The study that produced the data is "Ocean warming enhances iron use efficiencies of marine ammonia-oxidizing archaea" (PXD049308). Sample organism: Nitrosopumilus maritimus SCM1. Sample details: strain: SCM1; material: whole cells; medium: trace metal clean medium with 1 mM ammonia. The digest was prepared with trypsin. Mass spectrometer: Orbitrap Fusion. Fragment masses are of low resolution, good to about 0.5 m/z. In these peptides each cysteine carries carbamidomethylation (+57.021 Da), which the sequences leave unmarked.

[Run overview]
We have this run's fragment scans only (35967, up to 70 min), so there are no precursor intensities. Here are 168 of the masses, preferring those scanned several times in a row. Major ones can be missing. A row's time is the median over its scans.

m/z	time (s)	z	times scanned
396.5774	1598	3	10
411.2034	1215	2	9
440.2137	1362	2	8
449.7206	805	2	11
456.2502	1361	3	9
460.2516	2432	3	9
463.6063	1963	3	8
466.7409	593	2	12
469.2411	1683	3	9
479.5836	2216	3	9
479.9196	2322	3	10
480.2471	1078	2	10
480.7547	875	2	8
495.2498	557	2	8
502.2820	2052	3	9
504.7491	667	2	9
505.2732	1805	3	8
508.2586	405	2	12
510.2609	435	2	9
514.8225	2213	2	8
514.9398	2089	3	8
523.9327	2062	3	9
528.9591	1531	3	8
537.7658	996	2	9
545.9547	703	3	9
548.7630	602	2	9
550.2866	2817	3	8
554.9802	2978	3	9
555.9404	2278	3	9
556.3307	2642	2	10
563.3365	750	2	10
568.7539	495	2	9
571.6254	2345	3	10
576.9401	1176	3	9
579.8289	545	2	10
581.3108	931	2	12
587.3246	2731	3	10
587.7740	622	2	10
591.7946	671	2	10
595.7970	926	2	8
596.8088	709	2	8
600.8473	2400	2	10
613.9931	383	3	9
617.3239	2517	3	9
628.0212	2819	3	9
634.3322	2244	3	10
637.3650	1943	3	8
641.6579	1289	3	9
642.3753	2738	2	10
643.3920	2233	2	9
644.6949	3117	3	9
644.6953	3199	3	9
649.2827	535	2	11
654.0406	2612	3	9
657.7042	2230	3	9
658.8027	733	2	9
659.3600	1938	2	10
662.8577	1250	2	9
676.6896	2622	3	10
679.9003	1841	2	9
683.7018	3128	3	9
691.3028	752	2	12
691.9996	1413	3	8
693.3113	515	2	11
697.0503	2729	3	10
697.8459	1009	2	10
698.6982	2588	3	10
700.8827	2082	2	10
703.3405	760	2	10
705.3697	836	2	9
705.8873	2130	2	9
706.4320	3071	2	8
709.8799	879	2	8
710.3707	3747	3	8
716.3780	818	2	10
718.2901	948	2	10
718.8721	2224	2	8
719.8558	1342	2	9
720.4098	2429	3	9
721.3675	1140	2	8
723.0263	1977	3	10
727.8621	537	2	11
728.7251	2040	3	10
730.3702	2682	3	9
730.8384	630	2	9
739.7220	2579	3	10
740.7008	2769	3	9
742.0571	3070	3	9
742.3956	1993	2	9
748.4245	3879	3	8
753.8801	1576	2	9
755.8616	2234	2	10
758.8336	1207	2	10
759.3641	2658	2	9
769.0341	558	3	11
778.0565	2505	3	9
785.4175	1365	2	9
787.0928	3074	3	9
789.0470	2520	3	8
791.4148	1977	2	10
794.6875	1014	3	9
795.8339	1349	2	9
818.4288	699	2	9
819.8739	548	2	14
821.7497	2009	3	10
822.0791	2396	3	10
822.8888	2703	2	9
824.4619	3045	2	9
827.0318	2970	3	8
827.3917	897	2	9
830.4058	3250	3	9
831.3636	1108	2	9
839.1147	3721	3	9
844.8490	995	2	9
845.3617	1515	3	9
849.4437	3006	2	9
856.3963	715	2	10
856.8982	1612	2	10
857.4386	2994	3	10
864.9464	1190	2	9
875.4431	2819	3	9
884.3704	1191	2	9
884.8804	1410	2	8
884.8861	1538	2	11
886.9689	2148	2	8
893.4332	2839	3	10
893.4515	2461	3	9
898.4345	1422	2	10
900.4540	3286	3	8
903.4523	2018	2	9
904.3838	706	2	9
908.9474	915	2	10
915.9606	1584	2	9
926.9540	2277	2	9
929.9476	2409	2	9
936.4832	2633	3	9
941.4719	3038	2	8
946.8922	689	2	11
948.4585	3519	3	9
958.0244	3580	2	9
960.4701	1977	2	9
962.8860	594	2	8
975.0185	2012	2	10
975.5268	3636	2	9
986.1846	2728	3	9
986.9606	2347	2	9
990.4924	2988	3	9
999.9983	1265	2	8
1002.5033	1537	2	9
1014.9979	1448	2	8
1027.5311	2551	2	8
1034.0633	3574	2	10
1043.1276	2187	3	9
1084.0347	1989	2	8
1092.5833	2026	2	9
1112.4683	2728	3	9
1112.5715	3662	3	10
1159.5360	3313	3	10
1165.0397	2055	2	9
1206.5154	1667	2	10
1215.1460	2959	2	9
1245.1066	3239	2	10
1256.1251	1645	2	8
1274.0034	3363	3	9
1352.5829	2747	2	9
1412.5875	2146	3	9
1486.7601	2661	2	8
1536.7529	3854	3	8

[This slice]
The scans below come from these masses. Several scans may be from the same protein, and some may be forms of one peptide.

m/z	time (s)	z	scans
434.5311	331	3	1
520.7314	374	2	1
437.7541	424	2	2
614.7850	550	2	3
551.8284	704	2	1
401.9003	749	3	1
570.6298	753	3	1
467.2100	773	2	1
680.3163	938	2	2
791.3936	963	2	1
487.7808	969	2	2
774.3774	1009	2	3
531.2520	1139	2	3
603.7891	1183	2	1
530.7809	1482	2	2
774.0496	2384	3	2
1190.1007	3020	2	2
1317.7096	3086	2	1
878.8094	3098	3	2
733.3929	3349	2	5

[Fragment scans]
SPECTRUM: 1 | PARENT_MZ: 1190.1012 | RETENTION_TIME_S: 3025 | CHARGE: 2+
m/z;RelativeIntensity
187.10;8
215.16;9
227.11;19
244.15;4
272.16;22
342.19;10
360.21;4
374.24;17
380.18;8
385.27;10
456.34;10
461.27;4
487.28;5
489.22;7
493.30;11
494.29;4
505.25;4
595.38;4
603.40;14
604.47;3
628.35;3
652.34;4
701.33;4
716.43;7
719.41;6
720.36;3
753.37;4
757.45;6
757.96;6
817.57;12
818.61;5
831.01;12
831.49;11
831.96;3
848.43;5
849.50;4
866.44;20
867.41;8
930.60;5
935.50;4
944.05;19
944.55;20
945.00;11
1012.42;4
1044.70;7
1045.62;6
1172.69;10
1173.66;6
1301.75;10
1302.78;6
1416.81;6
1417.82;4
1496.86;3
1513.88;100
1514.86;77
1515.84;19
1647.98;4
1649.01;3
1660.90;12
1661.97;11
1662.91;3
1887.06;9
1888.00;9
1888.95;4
Peptide: LTYDPEFPDEQNLTLFALPR
How sure: 0.99
Also possible: -
Source protein: Uncharacterized protein (Nmar_1594, A9A612)
Matched peaks:
| m/z | ion |
|---|---|
| 187.10 | a2 |
| 215.16 | b2 |
| 272.16 | y2 |
| 360.21 | b3-H2O |
| 385.27 | y3 |
| 456.34 | y4 |
| 493.30 | b4 |
| 494.29 | b4 isotope |
| 603.40 | y5 |
| 604.47 | y5 isotope |
| 701.33 | b6-H2O |
| 716.43 | y6 |
| 719.41 | b6 |
| 720.36 | b6 isotope |
| 757.45 | y13++ |
| 817.57 | y7 |
| 818.61 | y7 isotope |
| 831.01 | y14++ |
| 848.43 | b7-H2O |
| 849.50 | b7-H2O isotope |
| 866.44 | b7 |
| 867.41 | b7 isotope |
| 930.60 | y8 |
| 935.50 | a8 |
| 944.05 | y16++ |
| 1044.70 | y9 |
| 1045.62 | y9 isotope |
| 1172.69 | y10 |
| 1173.66 | y10 isotope |
| 1301.75 | y11 |
| 1302.78 | y11 isotope |
| 1416.81 | y12 |
| 1417.82 | y12 isotope |
| 1496.86 | y13-NH3 |
| 1513.88 | y13 |
| 1514.86 | y13 isotope |
| 1660.90 | y14 |
| 1661.97 | y14 isotope |
| 1887.06 | y16 |
| 1888.00 | y16 isotope |

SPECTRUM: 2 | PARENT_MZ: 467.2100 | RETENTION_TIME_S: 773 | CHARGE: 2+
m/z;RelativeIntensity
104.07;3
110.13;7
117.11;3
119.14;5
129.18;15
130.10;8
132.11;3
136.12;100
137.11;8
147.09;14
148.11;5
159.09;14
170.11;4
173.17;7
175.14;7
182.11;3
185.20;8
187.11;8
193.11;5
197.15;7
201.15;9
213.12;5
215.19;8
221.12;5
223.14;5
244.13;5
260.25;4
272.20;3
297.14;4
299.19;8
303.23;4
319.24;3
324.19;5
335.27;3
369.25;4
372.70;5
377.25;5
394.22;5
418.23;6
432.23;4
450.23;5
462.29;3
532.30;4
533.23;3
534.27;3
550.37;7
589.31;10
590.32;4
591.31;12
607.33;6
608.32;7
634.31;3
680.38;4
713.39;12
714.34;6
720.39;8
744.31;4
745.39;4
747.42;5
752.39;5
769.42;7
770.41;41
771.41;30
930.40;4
Peptide: YGYRPDY
How sure: 0.99
Also possible: -
Source protein: Rhomboid family protein (Nmar_1635, A9A653)
Matched peaks:
| m/z | ion |
|---|---|
| 182.11 | y1 |
| 193.11 | a2 |
| 221.12 | b2 |
| 297.14 | y2 |
| 394.22 | y3 |
| 532.30 | y4-H2O |
| 550.37 | y4 |
| 713.39 | y5 |
| 714.34 | y5 isotope |
| 770.41 | y6 |

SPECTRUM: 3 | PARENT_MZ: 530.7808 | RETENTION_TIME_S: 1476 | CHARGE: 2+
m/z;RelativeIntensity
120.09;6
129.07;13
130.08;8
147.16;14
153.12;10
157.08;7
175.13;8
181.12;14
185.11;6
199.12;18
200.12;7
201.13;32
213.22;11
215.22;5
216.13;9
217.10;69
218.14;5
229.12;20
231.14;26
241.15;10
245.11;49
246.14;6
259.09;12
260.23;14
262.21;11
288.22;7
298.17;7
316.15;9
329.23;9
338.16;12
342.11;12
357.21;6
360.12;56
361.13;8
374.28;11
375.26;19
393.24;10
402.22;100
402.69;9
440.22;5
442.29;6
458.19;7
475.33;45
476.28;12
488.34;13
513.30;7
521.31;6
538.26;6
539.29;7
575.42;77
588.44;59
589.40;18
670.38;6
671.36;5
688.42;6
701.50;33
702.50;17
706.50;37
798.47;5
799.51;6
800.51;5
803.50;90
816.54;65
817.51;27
Peptide: DEDLLTNIK
How sure: 0.99
Also possible: -
Source protein: SMC domain protein (Nmar_1213, A9A5V4)
Matched peaks:
| m/z | ion |
|---|---|
| 129.07 | y1-H2O |
| 147.16 | y1 |
| 217.10 | a2 |
| 245.11 | b2 |
| 260.23 | y2 |
| 342.11 | b3-H2O |
| 357.21 | y3-NH3 |
| 360.12 | b3 |
| 361.13 | b3 isotope |
| 374.28 | y3 |
| 475.33 | y4 |
| 476.28 | y4 isotope |
| 588.44 | y5 |
| 589.40 | y5 isotope |
| 670.38 | b6-NH3 |
| 701.50 | y6 |
| 702.50 | y6 isotope |
| 798.47 | y7-H2O |
| 799.51 | y7-NH3 |
| 816.54 | y7 |
| 817.51 | y7 isotope |

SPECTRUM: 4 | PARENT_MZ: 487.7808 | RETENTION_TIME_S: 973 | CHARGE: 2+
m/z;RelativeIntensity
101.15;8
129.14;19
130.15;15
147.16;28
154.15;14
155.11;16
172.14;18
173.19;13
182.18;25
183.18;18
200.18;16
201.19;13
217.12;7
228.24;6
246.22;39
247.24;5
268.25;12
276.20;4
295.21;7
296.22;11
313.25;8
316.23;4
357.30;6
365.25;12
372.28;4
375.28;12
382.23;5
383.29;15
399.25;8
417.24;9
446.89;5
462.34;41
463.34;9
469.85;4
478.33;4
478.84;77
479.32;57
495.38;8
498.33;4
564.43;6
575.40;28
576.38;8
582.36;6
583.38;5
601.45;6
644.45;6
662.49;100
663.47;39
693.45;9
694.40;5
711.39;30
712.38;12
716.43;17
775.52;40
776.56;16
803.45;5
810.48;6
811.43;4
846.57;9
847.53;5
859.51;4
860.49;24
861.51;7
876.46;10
Peptide: QAISLSEVK
How sure: 0.99
Also possible: -
Source protein: DNA-directed RNA polymerase subunit Rpo4 (rpo4, A9A2P0)
Matched peaks:
| m/z | ion |
|---|---|
| 101.15 | a1 |
| 129.14 | y1-H2O |
| 147.16 | y1 |
| 172.14 | a2 |
| 182.18 | b2-H2O |
| 200.18 | b2 |
| 228.24 | y2-H2O |
| 246.22 | y2 |
| 295.21 | b3-H2O |
| 296.22 | b3-NH3 |
| 313.25 | b3 |
| 357.30 | y3-H2O |
| 372.28 | a4 |
| 375.28 | y3 |
| 382.23 | b4-H2O |
| 383.29 | b4-NH3 |
| 462.34 | y4 |
| 463.34 | y4 isotope |
| 478.84 | prec-H2O++ |
| 495.38 | b5-H2O |
| 575.40 | y5 |
| 576.38 | y5 isotope |
| 582.36 | b6-H2O |
| 644.45 | y6-H2O |
| 662.49 | y6 |
| 663.47 | y6 isotope |
| 711.39 | b7-H2O |
| 775.52 | y7 |
| 776.56 | y7 isotope |
| 810.48 | b8-H2O |
| 846.57 | y8 |
| 847.53 | y8 isotope |

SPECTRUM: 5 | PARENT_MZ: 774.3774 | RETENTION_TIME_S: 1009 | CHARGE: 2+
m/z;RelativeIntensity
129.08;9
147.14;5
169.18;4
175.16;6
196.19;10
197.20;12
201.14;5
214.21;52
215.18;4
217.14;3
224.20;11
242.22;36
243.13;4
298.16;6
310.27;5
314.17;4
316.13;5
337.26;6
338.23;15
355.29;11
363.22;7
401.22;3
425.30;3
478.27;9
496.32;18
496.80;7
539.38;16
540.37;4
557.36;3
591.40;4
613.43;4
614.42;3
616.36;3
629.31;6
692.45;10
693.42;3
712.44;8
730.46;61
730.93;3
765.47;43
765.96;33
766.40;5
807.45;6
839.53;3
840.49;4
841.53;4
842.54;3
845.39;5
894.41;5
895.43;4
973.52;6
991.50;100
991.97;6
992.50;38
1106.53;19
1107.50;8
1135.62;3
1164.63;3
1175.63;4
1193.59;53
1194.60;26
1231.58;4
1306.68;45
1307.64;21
Peptide: QIISDPSDTIDSEK
How sure: 0.99
Also possible: -
Source protein: Phosphate ABC transporter, ATPase subunit (Nmar_0483, A9A193)
Matched peaks:
| m/z | ion |
|---|---|
| 129.08 | y1-H2O |
| 147.14 | y1 |
| 214.21 | a2 |
| 224.20 | b2-H2O |
| 242.22 | b2 |
| 337.26 | b3-H2O |
| 338.23 | b3-NH3 |
| 355.29 | b3 |
| 363.22 | y3 |
| 425.30 | b4-NH3 |
| 478.27 | y4 |
| 496.32 | y9++ |
| 539.38 | b5-H2O |
| 557.36 | b5 |
| 591.40 | y5 |
| 692.45 | y6 |
| 693.42 | y6 isotope |
| 765.47 | prec-H2O++ |
| 807.45 | y7 |
| 839.53 | b8-NH3 |
| 894.41 | y8 |
| 895.43 | y8 isotope |
| 973.52 | y9-H2O |
| 991.50 | y9 |
| 1106.53 | y10 |
| 1107.50 | y10 isotope |
| 1175.63 | y11-H2O |
| 1193.59 | y11 |
| 1194.60 | y11 isotope |
| 1306.68 | y12 |
| 1307.64 | y12 isotope |

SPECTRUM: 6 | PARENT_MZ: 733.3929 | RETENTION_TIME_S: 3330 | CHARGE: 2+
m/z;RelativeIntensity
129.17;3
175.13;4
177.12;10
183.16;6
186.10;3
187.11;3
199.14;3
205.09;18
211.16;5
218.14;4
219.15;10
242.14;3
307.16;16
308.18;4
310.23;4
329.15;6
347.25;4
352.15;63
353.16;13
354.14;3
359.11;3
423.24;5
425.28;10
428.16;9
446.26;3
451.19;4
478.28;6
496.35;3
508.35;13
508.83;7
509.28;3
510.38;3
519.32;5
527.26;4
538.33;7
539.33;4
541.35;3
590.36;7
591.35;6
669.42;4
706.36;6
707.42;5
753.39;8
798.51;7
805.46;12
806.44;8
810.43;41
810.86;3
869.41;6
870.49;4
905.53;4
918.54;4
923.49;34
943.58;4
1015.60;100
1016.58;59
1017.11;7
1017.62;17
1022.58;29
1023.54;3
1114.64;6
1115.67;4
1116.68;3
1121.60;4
Peptide: GFFVPIVDIMEAK
How sure: 0.99
Also possible: -
Source protein: SMC domain protein (Nmar_1213, A9A5V4)
Matched peaks:
| m/z | ion |
|---|---|
| 129.17 | y1-H2O |
| 177.12 | a2 |
| 187.11 | b2-H2O |
| 205.09 | b2 |
| 218.14 | y2 |
| 329.15 | y3-H2O |
| 347.25 | y3 |
| 352.15 | b3 |
| 353.16 | b3 isotope |
| 423.24 | a4 |
| 451.19 | b4 |
| 478.28 | y4 |
| 508.35 | y9++ |
| 591.35 | y5 |
| 706.36 | y6 |
| 805.46 | y7 |
| 806.44 | y7 isotope |
| 918.54 | y8 |
| 1015.60 | y9 |
| 1016.58 | y9 isotope |
| 1114.64 | y10 |
| 1115.67 | y10 isotope |

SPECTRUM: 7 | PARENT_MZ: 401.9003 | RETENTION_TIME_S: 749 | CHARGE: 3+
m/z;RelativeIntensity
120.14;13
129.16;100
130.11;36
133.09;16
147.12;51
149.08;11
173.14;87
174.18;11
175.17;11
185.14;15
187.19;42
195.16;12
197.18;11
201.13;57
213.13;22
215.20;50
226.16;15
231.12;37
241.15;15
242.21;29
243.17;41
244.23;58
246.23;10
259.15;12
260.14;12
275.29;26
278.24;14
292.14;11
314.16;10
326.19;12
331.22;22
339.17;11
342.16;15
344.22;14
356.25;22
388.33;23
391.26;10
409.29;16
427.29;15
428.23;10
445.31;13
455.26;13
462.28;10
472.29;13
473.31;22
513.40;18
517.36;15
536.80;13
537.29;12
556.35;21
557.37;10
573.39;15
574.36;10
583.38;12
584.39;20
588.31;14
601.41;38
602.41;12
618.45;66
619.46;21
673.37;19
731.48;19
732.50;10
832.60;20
Peptide: IEETITELKK
How sure: 0.99
Also possible: -
Source protein: Phosphate ABC transporter, ATPase subunit (Nmar_0483, A9A193)
Matched peaks:
| m/z | ion |
|---|---|
| 129.16 | y1-H2O |
| 147.12 | y1 |
| 215.20 | a2 |
| 243.17 | b2 |
| 275.29 | y2 |
| 344.22 | a3 or b6++ |
| 388.33 | y3 |
| 445.31 | a4 |
| 455.26 | b4-H2O |
| 473.31 | b4 |
| 517.36 | y4 |
| 618.45 | y5 |
| 619.46 | y5 isotope |
| 731.48 | y6 |
| 732.50 | y6 isotope |
| 832.60 | y7 |

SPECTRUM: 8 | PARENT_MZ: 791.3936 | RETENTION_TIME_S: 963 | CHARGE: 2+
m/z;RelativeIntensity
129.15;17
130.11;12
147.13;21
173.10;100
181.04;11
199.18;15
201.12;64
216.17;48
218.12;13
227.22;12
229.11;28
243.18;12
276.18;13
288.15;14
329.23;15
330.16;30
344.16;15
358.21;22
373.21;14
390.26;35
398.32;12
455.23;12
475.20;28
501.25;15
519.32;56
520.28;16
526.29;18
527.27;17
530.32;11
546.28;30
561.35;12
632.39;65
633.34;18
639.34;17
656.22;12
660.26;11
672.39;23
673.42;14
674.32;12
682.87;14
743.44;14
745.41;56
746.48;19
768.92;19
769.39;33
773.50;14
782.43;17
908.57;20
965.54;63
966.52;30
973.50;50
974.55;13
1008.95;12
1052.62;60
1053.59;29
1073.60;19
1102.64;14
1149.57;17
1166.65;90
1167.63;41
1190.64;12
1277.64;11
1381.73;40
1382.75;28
Peptide: SISQNSGYIIENEK
How sure: 0.99
Also possible: -
Source protein: SMC domain protein (Nmar_1213, A9A5V4)
Matched peaks:
| m/z | ion |
|---|---|
| 129.15 | y1-H2O |
| 147.13 | y1 |
| 173.10 | a2 |
| 201.12 | b2 |
| 276.18 | y2 |
| 288.15 | b3 |
| 373.21 | y3-NH3 |
| 390.26 | y3 |
| 398.32 | b4-H2O |
| 501.25 | y4-H2O |
| 519.32 | y4 |
| 520.28 | y4 isotope |
| 530.32 | b5 |
| 632.39 | y5 |
| 633.34 | y5 isotope |
| 745.41 | y6 |
| 746.48 | y6 isotope |
| 782.43 | prec-H2O++ |
| 908.57 | y7 |
| 965.54 | y8 |
| 966.52 | y8 isotope |
| 1052.62 | y9 |
| 1053.59 | y9 isotope |
| 1149.57 | y10-NH3 |
| 1166.65 | y10 |
| 1167.63 | y10 isotope |
| 1277.64 | y11-NH3 |
| 1381.73 | y12 |
| 1382.75 | y12 isotope |

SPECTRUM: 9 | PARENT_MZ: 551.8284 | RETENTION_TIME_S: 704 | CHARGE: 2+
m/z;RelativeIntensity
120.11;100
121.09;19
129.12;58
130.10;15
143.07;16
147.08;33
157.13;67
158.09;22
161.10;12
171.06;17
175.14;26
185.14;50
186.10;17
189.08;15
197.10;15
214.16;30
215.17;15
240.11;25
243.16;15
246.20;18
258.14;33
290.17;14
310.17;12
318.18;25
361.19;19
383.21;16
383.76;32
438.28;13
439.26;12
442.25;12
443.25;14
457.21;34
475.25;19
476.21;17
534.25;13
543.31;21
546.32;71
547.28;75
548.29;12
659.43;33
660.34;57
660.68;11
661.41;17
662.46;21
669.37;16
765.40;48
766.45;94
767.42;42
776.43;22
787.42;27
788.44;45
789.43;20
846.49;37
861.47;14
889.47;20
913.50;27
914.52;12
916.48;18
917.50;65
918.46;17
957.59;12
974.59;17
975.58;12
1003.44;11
Against scan 4, the neutral mass is about 128.10 Da heavier. Recurring here: scan 4's y1, y2, y6 and y8.
Peptide: KQAISLSEVK
How sure: 0.90
Also possible: -
Source protein: DNA-directed RNA polymerase subunit Rpo4 (rpo4, A9A2P0)
Matched peaks:
| m/z | ion |
|---|---|
| 129.12 | y1-H2O |
| 147.08 | y1 |
| 240.11 | b2-NH3 |
| 246.20 | y2 |
| 310.17 | b3-H2O |
| 662.46 | y6 |
| 846.49 | y8 |
| 974.59 | y9 |
| 975.58 | y9 isotope |

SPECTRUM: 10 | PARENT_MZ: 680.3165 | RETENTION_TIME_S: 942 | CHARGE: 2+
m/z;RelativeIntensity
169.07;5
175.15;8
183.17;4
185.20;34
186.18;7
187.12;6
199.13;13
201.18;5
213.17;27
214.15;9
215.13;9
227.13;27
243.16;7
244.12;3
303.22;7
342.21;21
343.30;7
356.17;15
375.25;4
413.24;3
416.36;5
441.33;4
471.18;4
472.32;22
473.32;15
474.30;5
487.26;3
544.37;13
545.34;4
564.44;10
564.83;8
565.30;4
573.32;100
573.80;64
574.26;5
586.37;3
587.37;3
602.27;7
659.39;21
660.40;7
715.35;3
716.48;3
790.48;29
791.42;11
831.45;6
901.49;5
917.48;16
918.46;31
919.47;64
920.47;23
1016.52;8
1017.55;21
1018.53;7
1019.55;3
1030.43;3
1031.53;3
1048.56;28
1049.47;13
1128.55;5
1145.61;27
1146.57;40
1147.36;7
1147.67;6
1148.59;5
Peptide: VDPEEMDQIQR
How sure: 0.99
Also possible: -
Source protein: DNA-directed RNA polymerase subunit Rpo4 (rpo4, A9A2P0)
Matched peaks:
| m/z | ion |
|---|---|
| 175.15 | y1 |
| 215.13 | b2 |
| 303.22 | y2 |
| 413.24 | a4 |
| 416.36 | y3 |
| 441.33 | b4 |
| 544.37 | y4 |
| 545.34 | y4 isotope |
| 564.44 | y9-H2O++ |
| 573.32 | y9++ |
| 659.39 | y5 |
| 660.40 | y5 isotope |
| 790.48 | y6 |
| 791.42 | y6 isotope |
| 901.49 | y7-H2O |
| 919.47 | y7 |
| 920.47 | y7 isotope |
| 1030.43 | y8-H2O |
| 1048.56 | y8 |
| 1049.47 | y8 isotope |
| 1128.55 | y9-NH3 |
| 1145.61 | y9 |

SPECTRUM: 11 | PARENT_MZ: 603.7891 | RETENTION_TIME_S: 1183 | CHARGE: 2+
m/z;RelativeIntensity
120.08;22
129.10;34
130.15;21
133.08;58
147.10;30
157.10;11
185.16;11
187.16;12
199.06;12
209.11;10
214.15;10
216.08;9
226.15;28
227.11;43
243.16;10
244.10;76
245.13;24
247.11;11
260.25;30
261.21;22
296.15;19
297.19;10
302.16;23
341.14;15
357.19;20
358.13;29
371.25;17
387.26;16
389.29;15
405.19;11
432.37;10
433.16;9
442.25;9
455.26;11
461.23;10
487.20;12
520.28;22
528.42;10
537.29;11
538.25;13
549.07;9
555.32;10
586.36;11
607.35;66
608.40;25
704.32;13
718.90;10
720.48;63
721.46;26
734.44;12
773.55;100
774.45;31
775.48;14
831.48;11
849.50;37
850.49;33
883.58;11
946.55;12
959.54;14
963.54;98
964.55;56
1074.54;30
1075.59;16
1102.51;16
Peptide: DQNELSMEIK
How sure: 0.99
Also possible: -
Source protein: SMC domain protein (Nmar_1213, A9A5V4)
Matched peaks:
| m/z | ion |
|---|---|
| 129.10 | y1-H2O |
| 147.10 | y1 |
| 216.08 | a2 |
| 226.15 | b2-H2O |
| 227.11 | b2-NH3 |
| 243.16 | y2-NH3 |
| 244.10 | b2 |
| 260.25 | y2 |
| 341.14 | b3-NH3 |
| 358.13 | b3 |
| 371.25 | y3-H2O |
| 389.29 | y3 |
| 487.20 | b4 |
| 520.28 | y4 |
| 607.35 | y5 |
| 608.40 | y5 isotope |
| 720.48 | y6 |
| 721.46 | y6 isotope |
| 831.48 | y7-H2O |
| 849.50 | y7 |
| 963.54 | y8 |
| 964.55 | y8 isotope |
| 1074.54 | y9-NH3 |
| 1075.59 | y9-NH3 isotope |

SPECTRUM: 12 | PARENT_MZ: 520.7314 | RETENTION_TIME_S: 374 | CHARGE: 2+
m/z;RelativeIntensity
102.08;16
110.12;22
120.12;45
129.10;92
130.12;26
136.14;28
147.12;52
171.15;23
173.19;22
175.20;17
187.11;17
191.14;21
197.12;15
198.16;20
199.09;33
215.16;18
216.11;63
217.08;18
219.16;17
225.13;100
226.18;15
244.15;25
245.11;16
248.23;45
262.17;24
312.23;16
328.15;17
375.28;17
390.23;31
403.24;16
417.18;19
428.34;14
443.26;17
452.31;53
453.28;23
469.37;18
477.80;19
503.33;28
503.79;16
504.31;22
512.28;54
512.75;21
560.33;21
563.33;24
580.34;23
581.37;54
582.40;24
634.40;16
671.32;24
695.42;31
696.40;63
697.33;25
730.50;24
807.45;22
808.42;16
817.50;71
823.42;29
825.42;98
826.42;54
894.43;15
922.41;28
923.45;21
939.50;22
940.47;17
Peptide: TNEDEGFTK
How sure: 0.99
Also possible: -
Source protein: SMC domain protein (Nmar_1213, A9A5V4)
Matched peaks:
| m/z | ion |
|---|---|
| 120.12 | imm. F |
| 129.10 | y1-H2O |
| 147.12 | y1 |
| 198.16 | b2-H2O |
| 199.09 | b2-NH3 |
| 216.11 | b2 |
| 248.23 | y2 |
| 328.15 | b3-NH3 |
| 443.26 | b4-NH3 |
| 452.31 | y4 |
| 563.33 | y5-H2O |
| 581.37 | y5 |
| 582.40 | y5 isotope |
| 696.40 | y6 |
| 697.33 | y6 isotope |
| 807.45 | y7-H2O |
| 825.42 | y7 |
| 826.42 | y7 isotope |
| 894.43 | b8 |
| 922.41 | y8-NH3 |
| 923.45 | y8-NH3 isotope |
| 939.50 | y8 |

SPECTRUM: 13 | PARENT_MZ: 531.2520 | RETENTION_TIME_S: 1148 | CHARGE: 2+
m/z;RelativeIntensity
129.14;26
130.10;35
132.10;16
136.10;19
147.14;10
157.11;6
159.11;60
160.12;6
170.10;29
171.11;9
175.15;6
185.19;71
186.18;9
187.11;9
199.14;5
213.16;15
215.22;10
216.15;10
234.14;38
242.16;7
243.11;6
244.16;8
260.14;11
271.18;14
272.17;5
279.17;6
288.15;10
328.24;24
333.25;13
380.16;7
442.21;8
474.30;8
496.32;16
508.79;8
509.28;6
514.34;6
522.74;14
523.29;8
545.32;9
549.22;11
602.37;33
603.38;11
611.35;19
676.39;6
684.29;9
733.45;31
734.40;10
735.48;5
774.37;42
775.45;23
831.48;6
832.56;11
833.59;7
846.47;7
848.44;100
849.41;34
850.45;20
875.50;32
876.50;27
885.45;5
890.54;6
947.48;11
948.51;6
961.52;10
Peptide: WTYDYVSK
How sure: 0.99
Also possible: -
Source protein: DNA-directed RNA polymerase subunit Rpo4 (rpo4, A9A2P0)
Matched peaks:
| m/z | ion |
|---|---|
| 129.14 | y1-H2O |
| 130.10 | y1-NH3 |
| 136.10 | imm. Y |
| 147.14 | y1 |
| 234.14 | y2 |
| 260.14 | a2 |
| 288.15 | b2 |
| 333.25 | y3 |
| 496.32 | y4 |
| 611.35 | y5 |
| 774.37 | y6 |
| 775.45 | y6 isotope |
| 875.50 | y7 |

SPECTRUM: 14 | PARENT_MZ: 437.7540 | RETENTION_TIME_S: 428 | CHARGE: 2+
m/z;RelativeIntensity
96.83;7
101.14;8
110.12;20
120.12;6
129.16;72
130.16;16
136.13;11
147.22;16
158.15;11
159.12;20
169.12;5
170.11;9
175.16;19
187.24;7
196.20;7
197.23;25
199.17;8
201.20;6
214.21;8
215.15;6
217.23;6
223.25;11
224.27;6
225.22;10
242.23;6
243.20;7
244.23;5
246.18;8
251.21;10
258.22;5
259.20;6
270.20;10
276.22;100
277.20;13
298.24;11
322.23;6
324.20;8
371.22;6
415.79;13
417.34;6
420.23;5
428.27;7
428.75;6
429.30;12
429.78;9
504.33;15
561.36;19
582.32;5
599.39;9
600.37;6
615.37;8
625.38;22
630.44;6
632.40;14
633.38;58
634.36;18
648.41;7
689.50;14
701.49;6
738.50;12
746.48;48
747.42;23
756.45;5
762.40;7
Peptide: KLEIDTR
How sure: 0.99
Also possible: -
Source protein: SMC domain protein (Nmar_1213, A9A5V4)
Matched peaks:
| m/z | ion |
|---|---|
| 101.14 | a1 |
| 158.15 | y1-NH3 |
| 175.16 | y1 |
| 214.21 | a2 |
| 225.22 | b2-NH3 |
| 242.23 | b2 |
| 258.22 | y2-H2O |
| 259.20 | y2-NH3 |
| 276.22 | y2 |
| 371.22 | b3 |
| 428.75 | prec-H2O++ |
| 504.33 | y4 |
| 582.32 | b5-NH3 |
| 599.39 | b5 |
| 615.37 | y5-H2O |
| 633.38 | y5 |
| 634.36 | y5 isotope |
| 746.48 | y6 |
| 747.42 | y6 isotope |

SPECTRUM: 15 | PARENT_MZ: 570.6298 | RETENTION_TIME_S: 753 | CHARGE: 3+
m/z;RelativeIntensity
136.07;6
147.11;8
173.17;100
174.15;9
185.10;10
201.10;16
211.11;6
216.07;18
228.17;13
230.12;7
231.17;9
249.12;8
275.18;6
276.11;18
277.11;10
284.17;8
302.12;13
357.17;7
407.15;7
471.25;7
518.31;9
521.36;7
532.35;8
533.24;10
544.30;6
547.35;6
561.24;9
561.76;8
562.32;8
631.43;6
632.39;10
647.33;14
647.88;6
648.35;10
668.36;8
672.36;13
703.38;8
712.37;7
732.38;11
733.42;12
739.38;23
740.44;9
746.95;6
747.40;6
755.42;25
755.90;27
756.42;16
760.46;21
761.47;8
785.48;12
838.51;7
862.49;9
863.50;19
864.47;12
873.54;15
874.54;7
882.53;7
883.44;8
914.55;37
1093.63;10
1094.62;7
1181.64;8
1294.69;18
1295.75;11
Against scan 8, the neutral mass is about 128.09 Da heavier. Recurring here: scan 8's b2 and y1. Shifted by that mass: that scan's y3 to 518.31 (y4 here), y4 to 647.33 (y5 here), y5 to 760.46 (y6 here), y6 to 873.54 (y7 here), y8 to 1093.63 (y9 here).
Peptide: SISQNSGYIIENEKK
How sure: 0.99
Also possible: -
Source protein: SMC domain protein (Nmar_1213, A9A5V4)
Matched peaks:
| m/z | ion |
|---|---|
| 136.07 | imm. Y |
| 147.11 | y1 |
| 173.17 | a2 |
| 201.10 | b2 |
| 275.18 | y2 |
| 518.31 | y4 |
| 532.35 | b10++ |
| 547.35 | y9++ |
| 647.33 | y5 |
| 647.88 | y11++ |
| 755.42 | y13++ |
| 760.46 | y6 |
| 761.47 | y6 isotope |
| 873.54 | y7 |
| 874.54 | y7 isotope |
| 1093.63 | y9 |
| 1094.62 | y9 isotope |
| 1294.69 | y11 |
| 1295.75 | y11 isotope |

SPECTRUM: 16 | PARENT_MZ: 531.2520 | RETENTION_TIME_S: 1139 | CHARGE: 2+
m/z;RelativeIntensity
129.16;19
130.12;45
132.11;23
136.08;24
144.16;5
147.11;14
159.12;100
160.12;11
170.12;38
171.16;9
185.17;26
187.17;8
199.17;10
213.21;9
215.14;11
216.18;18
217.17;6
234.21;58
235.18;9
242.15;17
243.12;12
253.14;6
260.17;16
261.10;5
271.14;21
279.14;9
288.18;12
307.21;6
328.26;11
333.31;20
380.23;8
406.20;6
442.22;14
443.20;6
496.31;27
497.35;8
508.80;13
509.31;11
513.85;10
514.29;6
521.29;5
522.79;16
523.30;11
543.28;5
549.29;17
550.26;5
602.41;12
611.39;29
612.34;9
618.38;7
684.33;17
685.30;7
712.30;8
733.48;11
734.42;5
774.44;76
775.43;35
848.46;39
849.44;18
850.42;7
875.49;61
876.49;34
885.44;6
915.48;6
The same precursor as scan 13 and at about the same time. The peaks in common include scan 13's b2, y1, y2, y3, y4, y5, y6 and y7.
Peptide: WTYDYVSK
How sure: 0.99
Also possible: -
Source protein: DNA-directed RNA polymerase subunit Rpo4 (rpo4, A9A2P0)
Matched peaks:
| m/z | ion |
|---|---|
| 129.16 | y1-H2O |
| 130.12 | y1-NH3 |
| 136.08 | imm. Y |
| 147.11 | y1 |
| 216.18 | y2-H2O |
| 234.21 | y2 |
| 260.17 | a2 |
| 288.18 | b2 |
| 333.31 | y3 |
| 496.31 | y4 |
| 497.35 | y4 isotope |
| 611.39 | y5 |
| 612.34 | y5 isotope |
| 774.44 | y6 |
| 775.43 | y6 isotope |
| 875.49 | y7 |
| 876.49 | y7 isotope |
| 915.48 | b7 |

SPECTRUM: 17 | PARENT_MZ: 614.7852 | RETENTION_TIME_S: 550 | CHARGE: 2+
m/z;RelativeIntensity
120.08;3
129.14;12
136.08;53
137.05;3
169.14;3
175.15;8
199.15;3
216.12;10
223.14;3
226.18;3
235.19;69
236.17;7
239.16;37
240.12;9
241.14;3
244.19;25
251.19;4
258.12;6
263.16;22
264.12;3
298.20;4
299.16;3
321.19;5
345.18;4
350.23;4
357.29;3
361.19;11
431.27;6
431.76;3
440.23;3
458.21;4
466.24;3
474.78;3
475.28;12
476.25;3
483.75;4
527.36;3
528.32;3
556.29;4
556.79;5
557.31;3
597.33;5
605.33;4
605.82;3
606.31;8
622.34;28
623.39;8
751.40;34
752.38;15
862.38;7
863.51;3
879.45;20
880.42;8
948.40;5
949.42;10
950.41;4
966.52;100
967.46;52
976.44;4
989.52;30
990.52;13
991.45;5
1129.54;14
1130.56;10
Peptide: VYSQEFNGER
How sure: 0.99
Also possible: -
Source protein: Uncharacterized protein (Nmar_1594, A9A612)
Matched peaks:
| m/z | ion |
|---|---|
| 120.08 | imm. F |
| 136.08 | imm. Y |
| 175.15 | y1 |
| 235.19 | a2 |
| 263.16 | b2 |
| 350.23 | b3 |
| 361.19 | y3 |
| 440.23 | y7++ |
| 458.21 | y4-NH3 |
| 475.28 | y4 |
| 476.25 | y4 isotope |
| 483.75 | y8++ |
| 605.33 | y5-NH3 |
| 605.82 | prec-H2O++ |
| 622.34 | y5 |
| 623.39 | y5 isotope |
| 751.40 | y6 |
| 752.38 | y6 isotope |
| 862.38 | y7-NH3 |
| 863.51 | y7-NH3 isotope |
| 879.45 | y7 |
| 880.42 | y7 isotope |
| 948.40 | y8-H2O |
| 949.42 | y8-NH3 |
| 950.41 | y8-NH3 isotope |
| 966.52 | y8 |
| 967.46 | y8 isotope |
| 1129.54 | y9 |
| 1130.56 | y9 isotope |

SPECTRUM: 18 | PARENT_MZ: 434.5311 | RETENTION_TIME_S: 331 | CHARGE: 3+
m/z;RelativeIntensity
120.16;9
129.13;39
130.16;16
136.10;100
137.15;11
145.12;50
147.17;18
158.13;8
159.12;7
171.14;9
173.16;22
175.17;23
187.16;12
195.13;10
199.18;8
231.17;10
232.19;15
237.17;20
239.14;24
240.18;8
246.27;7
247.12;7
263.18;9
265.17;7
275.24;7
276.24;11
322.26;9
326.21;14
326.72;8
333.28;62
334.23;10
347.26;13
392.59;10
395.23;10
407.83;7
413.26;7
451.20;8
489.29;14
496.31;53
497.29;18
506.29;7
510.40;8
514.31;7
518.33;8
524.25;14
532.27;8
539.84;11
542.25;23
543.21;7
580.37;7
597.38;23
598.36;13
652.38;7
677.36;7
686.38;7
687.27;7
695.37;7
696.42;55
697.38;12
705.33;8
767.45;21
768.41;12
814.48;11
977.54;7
Peptide: THSSEYTYGTR
How sure: 0.99
Also possible: -
Source protein: Rhomboid family protein (Nmar_1635, A9A653)
Matched peaks:
| m/z | ion |
|---|---|
| 120.16 | b2++ |
| 136.10 | imm. Y |
| 158.13 | y1-NH3 |
| 175.17 | y1 |
| 239.14 | b2 |
| 276.24 | y2 |
| 326.21 | b3 |
| 333.28 | y3 |
| 413.26 | b4 |
| 496.31 | y4 |
| 497.29 | y4 isotope |
| 532.27 | y9++ |
| 542.25 | b5 |
| 543.21 | b5 isotope |
| 580.37 | y5-NH3 |
| 597.38 | y5 |
| 687.27 | b6-H2O |
| 705.33 | b6 |

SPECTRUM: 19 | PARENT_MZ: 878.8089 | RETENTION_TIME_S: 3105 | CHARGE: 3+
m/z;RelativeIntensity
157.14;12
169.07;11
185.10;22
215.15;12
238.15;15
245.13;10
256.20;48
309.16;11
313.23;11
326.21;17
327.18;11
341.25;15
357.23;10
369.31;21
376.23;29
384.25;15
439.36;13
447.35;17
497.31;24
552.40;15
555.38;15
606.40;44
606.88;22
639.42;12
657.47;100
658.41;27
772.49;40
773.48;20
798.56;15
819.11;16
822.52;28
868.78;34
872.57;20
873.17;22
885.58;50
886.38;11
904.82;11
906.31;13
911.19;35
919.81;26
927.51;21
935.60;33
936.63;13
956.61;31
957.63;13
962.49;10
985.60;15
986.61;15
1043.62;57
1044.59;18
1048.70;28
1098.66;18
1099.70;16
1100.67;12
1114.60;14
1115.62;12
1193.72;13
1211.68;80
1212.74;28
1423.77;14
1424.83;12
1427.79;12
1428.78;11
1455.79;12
Peptide: ALAIQPEVLLMDEPASALDPIATQK
How sure: 0.99
Also possible: -
Source protein: Phosphate ABC transporter, ATPase subunit (Nmar_0483, A9A193)
Matched peaks:
| m/z | ion |
|---|---|
| 157.14 | a2 |
| 185.10 | b2 |
| 238.15 | b3-H2O |
| 256.20 | b3 |
| 369.31 | b4 |
| 376.23 | y3 |
| 447.35 | y4 |
| 497.31 | b5 |
| 606.40 | y12++ |
| 657.47 | y6 |
| 658.41 | y6 isotope |
| 772.49 | y7 |
| 773.48 | y7 isotope |
| 822.52 | b8 |
| 873.17 | prec-H2O+++ |
| 885.58 | y8 |
| 935.60 | b9 |
| 936.63 | b9 isotope |
| 956.61 | y9 |
| 957.63 | y9 isotope |
| 1043.62 | y10 |
| 1044.59 | y10 isotope |
| 1048.70 | b10 |
| 1114.60 | y11 |
| 1115.62 | y11 isotope |
| 1193.72 | y12-H2O |
| 1211.68 | y12 |
| 1212.74 | y12 isotope |
| 1423.77 | b13 |
| 1424.83 | b13 isotope |
| 1455.79 | y14 |

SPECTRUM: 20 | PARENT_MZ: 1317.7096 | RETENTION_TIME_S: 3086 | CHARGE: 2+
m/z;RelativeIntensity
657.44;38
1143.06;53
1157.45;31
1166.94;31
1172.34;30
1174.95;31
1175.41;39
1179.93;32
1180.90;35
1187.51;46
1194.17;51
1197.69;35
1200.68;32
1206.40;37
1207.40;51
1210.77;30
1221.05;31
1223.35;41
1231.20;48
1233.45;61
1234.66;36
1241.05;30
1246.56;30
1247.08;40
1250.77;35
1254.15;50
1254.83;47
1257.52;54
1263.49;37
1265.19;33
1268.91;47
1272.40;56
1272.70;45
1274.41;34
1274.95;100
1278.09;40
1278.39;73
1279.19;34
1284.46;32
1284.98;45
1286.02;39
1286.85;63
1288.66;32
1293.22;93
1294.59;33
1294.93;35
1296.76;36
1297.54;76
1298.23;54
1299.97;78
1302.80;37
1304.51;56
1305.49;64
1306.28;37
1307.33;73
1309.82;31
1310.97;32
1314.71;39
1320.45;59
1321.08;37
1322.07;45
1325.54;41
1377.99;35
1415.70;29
Peptide: ALAIQPEVLLMDEPASALDPIATQK
How sure: 0.60
Also possible: -
Source protein: Phosphate ABC transporter, ATPase subunit (Nmar_0483, A9A193), if the peptide is right
Matched peaks:
| m/z | ion |
|---|---|
| 657.44 | y6 |
| 1294.59 | b12 |

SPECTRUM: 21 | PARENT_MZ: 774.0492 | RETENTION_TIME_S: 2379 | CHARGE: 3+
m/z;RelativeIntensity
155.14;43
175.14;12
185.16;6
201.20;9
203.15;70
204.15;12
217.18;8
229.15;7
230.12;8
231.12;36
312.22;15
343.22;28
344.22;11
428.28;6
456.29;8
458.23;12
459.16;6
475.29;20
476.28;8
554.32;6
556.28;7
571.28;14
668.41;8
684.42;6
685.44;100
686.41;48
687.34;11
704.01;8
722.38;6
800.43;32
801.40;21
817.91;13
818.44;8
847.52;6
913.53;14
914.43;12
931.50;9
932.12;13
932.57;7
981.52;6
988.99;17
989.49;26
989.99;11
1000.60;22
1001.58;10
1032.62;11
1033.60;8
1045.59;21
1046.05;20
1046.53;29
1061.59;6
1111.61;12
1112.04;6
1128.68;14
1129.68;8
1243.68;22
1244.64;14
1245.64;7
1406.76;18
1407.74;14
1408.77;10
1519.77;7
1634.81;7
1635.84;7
Peptide: VMIDNIDLYDQSIDPIYHR
How sure: 0.99
Also possible: -
Source protein: Phosphate ABC transporter, ATPase subunit (Nmar_0483, A9A193)
Matched peaks:
| m/z | ion |
|---|---|
| 175.14 | y1 |
| 203.15 | a2 |
| 230.12 | b4++ |
| 231.12 | b2 |
| 312.22 | y2 |
| 343.22 | y5++ |
| 458.23 | y3-NH3 |
| 475.29 | y3 |
| 476.28 | y3 isotope |
| 571.28 | y4-NH3 |
| 668.41 | b6-H2O or y5-NH3 |
| 685.44 | y5 |
| 704.01 | y11++ |
| 800.43 | y6 |
| 817.91 | y13++ |
| 913.53 | y7 |
| 931.50 | y15++ |
| 988.99 | y16++ |
| 1000.60 | y8 |
| 1001.58 | y8 isotope |
| 1045.59 | y17++ |
| 1128.68 | y9 |
| 1129.68 | y9 isotope |
| 1243.68 | y10 |
| 1244.64 | y10 isotope |
| 1406.76 | y11 |
| 1519.77 | y12 |
| 1634.81 | y13 |
| 1635.84 | b14 |

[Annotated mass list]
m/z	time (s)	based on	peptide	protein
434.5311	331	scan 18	THSSEYTYGTR	Rhomboid family protein (A9A653)
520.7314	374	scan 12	TNEDEGFTK	SMC domain protein (A9A5V4)
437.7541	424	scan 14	KLEIDTR	SMC domain protein (A9A5V4)
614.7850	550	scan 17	VYSQEFNGER	Uncharacterized protein (A9A612)
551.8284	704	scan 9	KQAISLSEVK	rpo4
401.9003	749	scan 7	IEETITELKK	Phosphate ABC transporter, ATPase subunit (A9A193)
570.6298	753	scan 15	SISQNSGYIIENEKK	SMC domain protein (A9A5V4)
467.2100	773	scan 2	YGYRPDY	Rhomboid family protein (A9A653)
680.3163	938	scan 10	VDPEEMDQIQR	rpo4
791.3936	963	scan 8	SISQNSGYIIENEK	SMC domain protein (A9A5V4)
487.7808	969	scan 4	QAISLSEVK	rpo4
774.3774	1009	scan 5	QIISDPSDTIDSEK	Phosphate ABC transporter, ATPase subunit (A9A193)
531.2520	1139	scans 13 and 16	WTYDYVSK	rpo4
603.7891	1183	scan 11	DQNELSMEIK	SMC domain protein (A9A5V4)
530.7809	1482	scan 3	DEDLLTNIK	SMC domain protein (A9A5V4)
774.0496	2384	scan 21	VMIDNIDLYDQSIDPIYHR	Phosphate ABC transporter, ATPase subunit (A9A193)
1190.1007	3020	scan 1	LTYDPEFPDEQNLTLFALPR	Uncharacterized protein (A9A612)
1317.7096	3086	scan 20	ALAIQPEVLLMDEPASALDPIATQK (uncertain)	Phosphate ABC transporter, ATPase subunit (A9A193), if the peptide is right
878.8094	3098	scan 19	ALAIQPEVLLMDEPASALDPIATQK	Phosphate ABC transporter, ATPase subunit (A9A193)
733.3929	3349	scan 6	GFFVPIVDIMEAK	SMC domain protein (A9A5V4)

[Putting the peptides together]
- Scans 1 and 17: 2 peptides of Uncharacterized protein (Nmar_1594, A9A612). These scans cover residues 32-41 and 128-147 of its 221 residues.
- Scans 2 and 18: 2 peptides of Rhomboid family protein (Nmar_1635, A9A653). These scans cover residues 235-252 of its 252 residues.
- Scans 3, 6, 8, 11, 12, 14 and 15: 7 peptides of SMC domain protein (Nmar_1213, A9A5V4). These scans cover residues 61-69, 91-105, 218-227, 319-327, 562-568 and 651-663 of its 806 residues.
- Scans 4, 9, 10, 13 and 16: 4 peptides of DNA-directed RNA polymerase subunit Rpo4 (rpo4, A9A2P0). These scans cover residues 7-16 and 22-40 of its 108 residues.
- Scans 5, 7, 19 and 21: 4 peptides of Phosphate ABC transporter, ATPase subunit (Nmar_0483, A9A193). These scans cover residues 14-27, 91-109 and 187-221 of its 277 residues. Scan 20 may belong here too.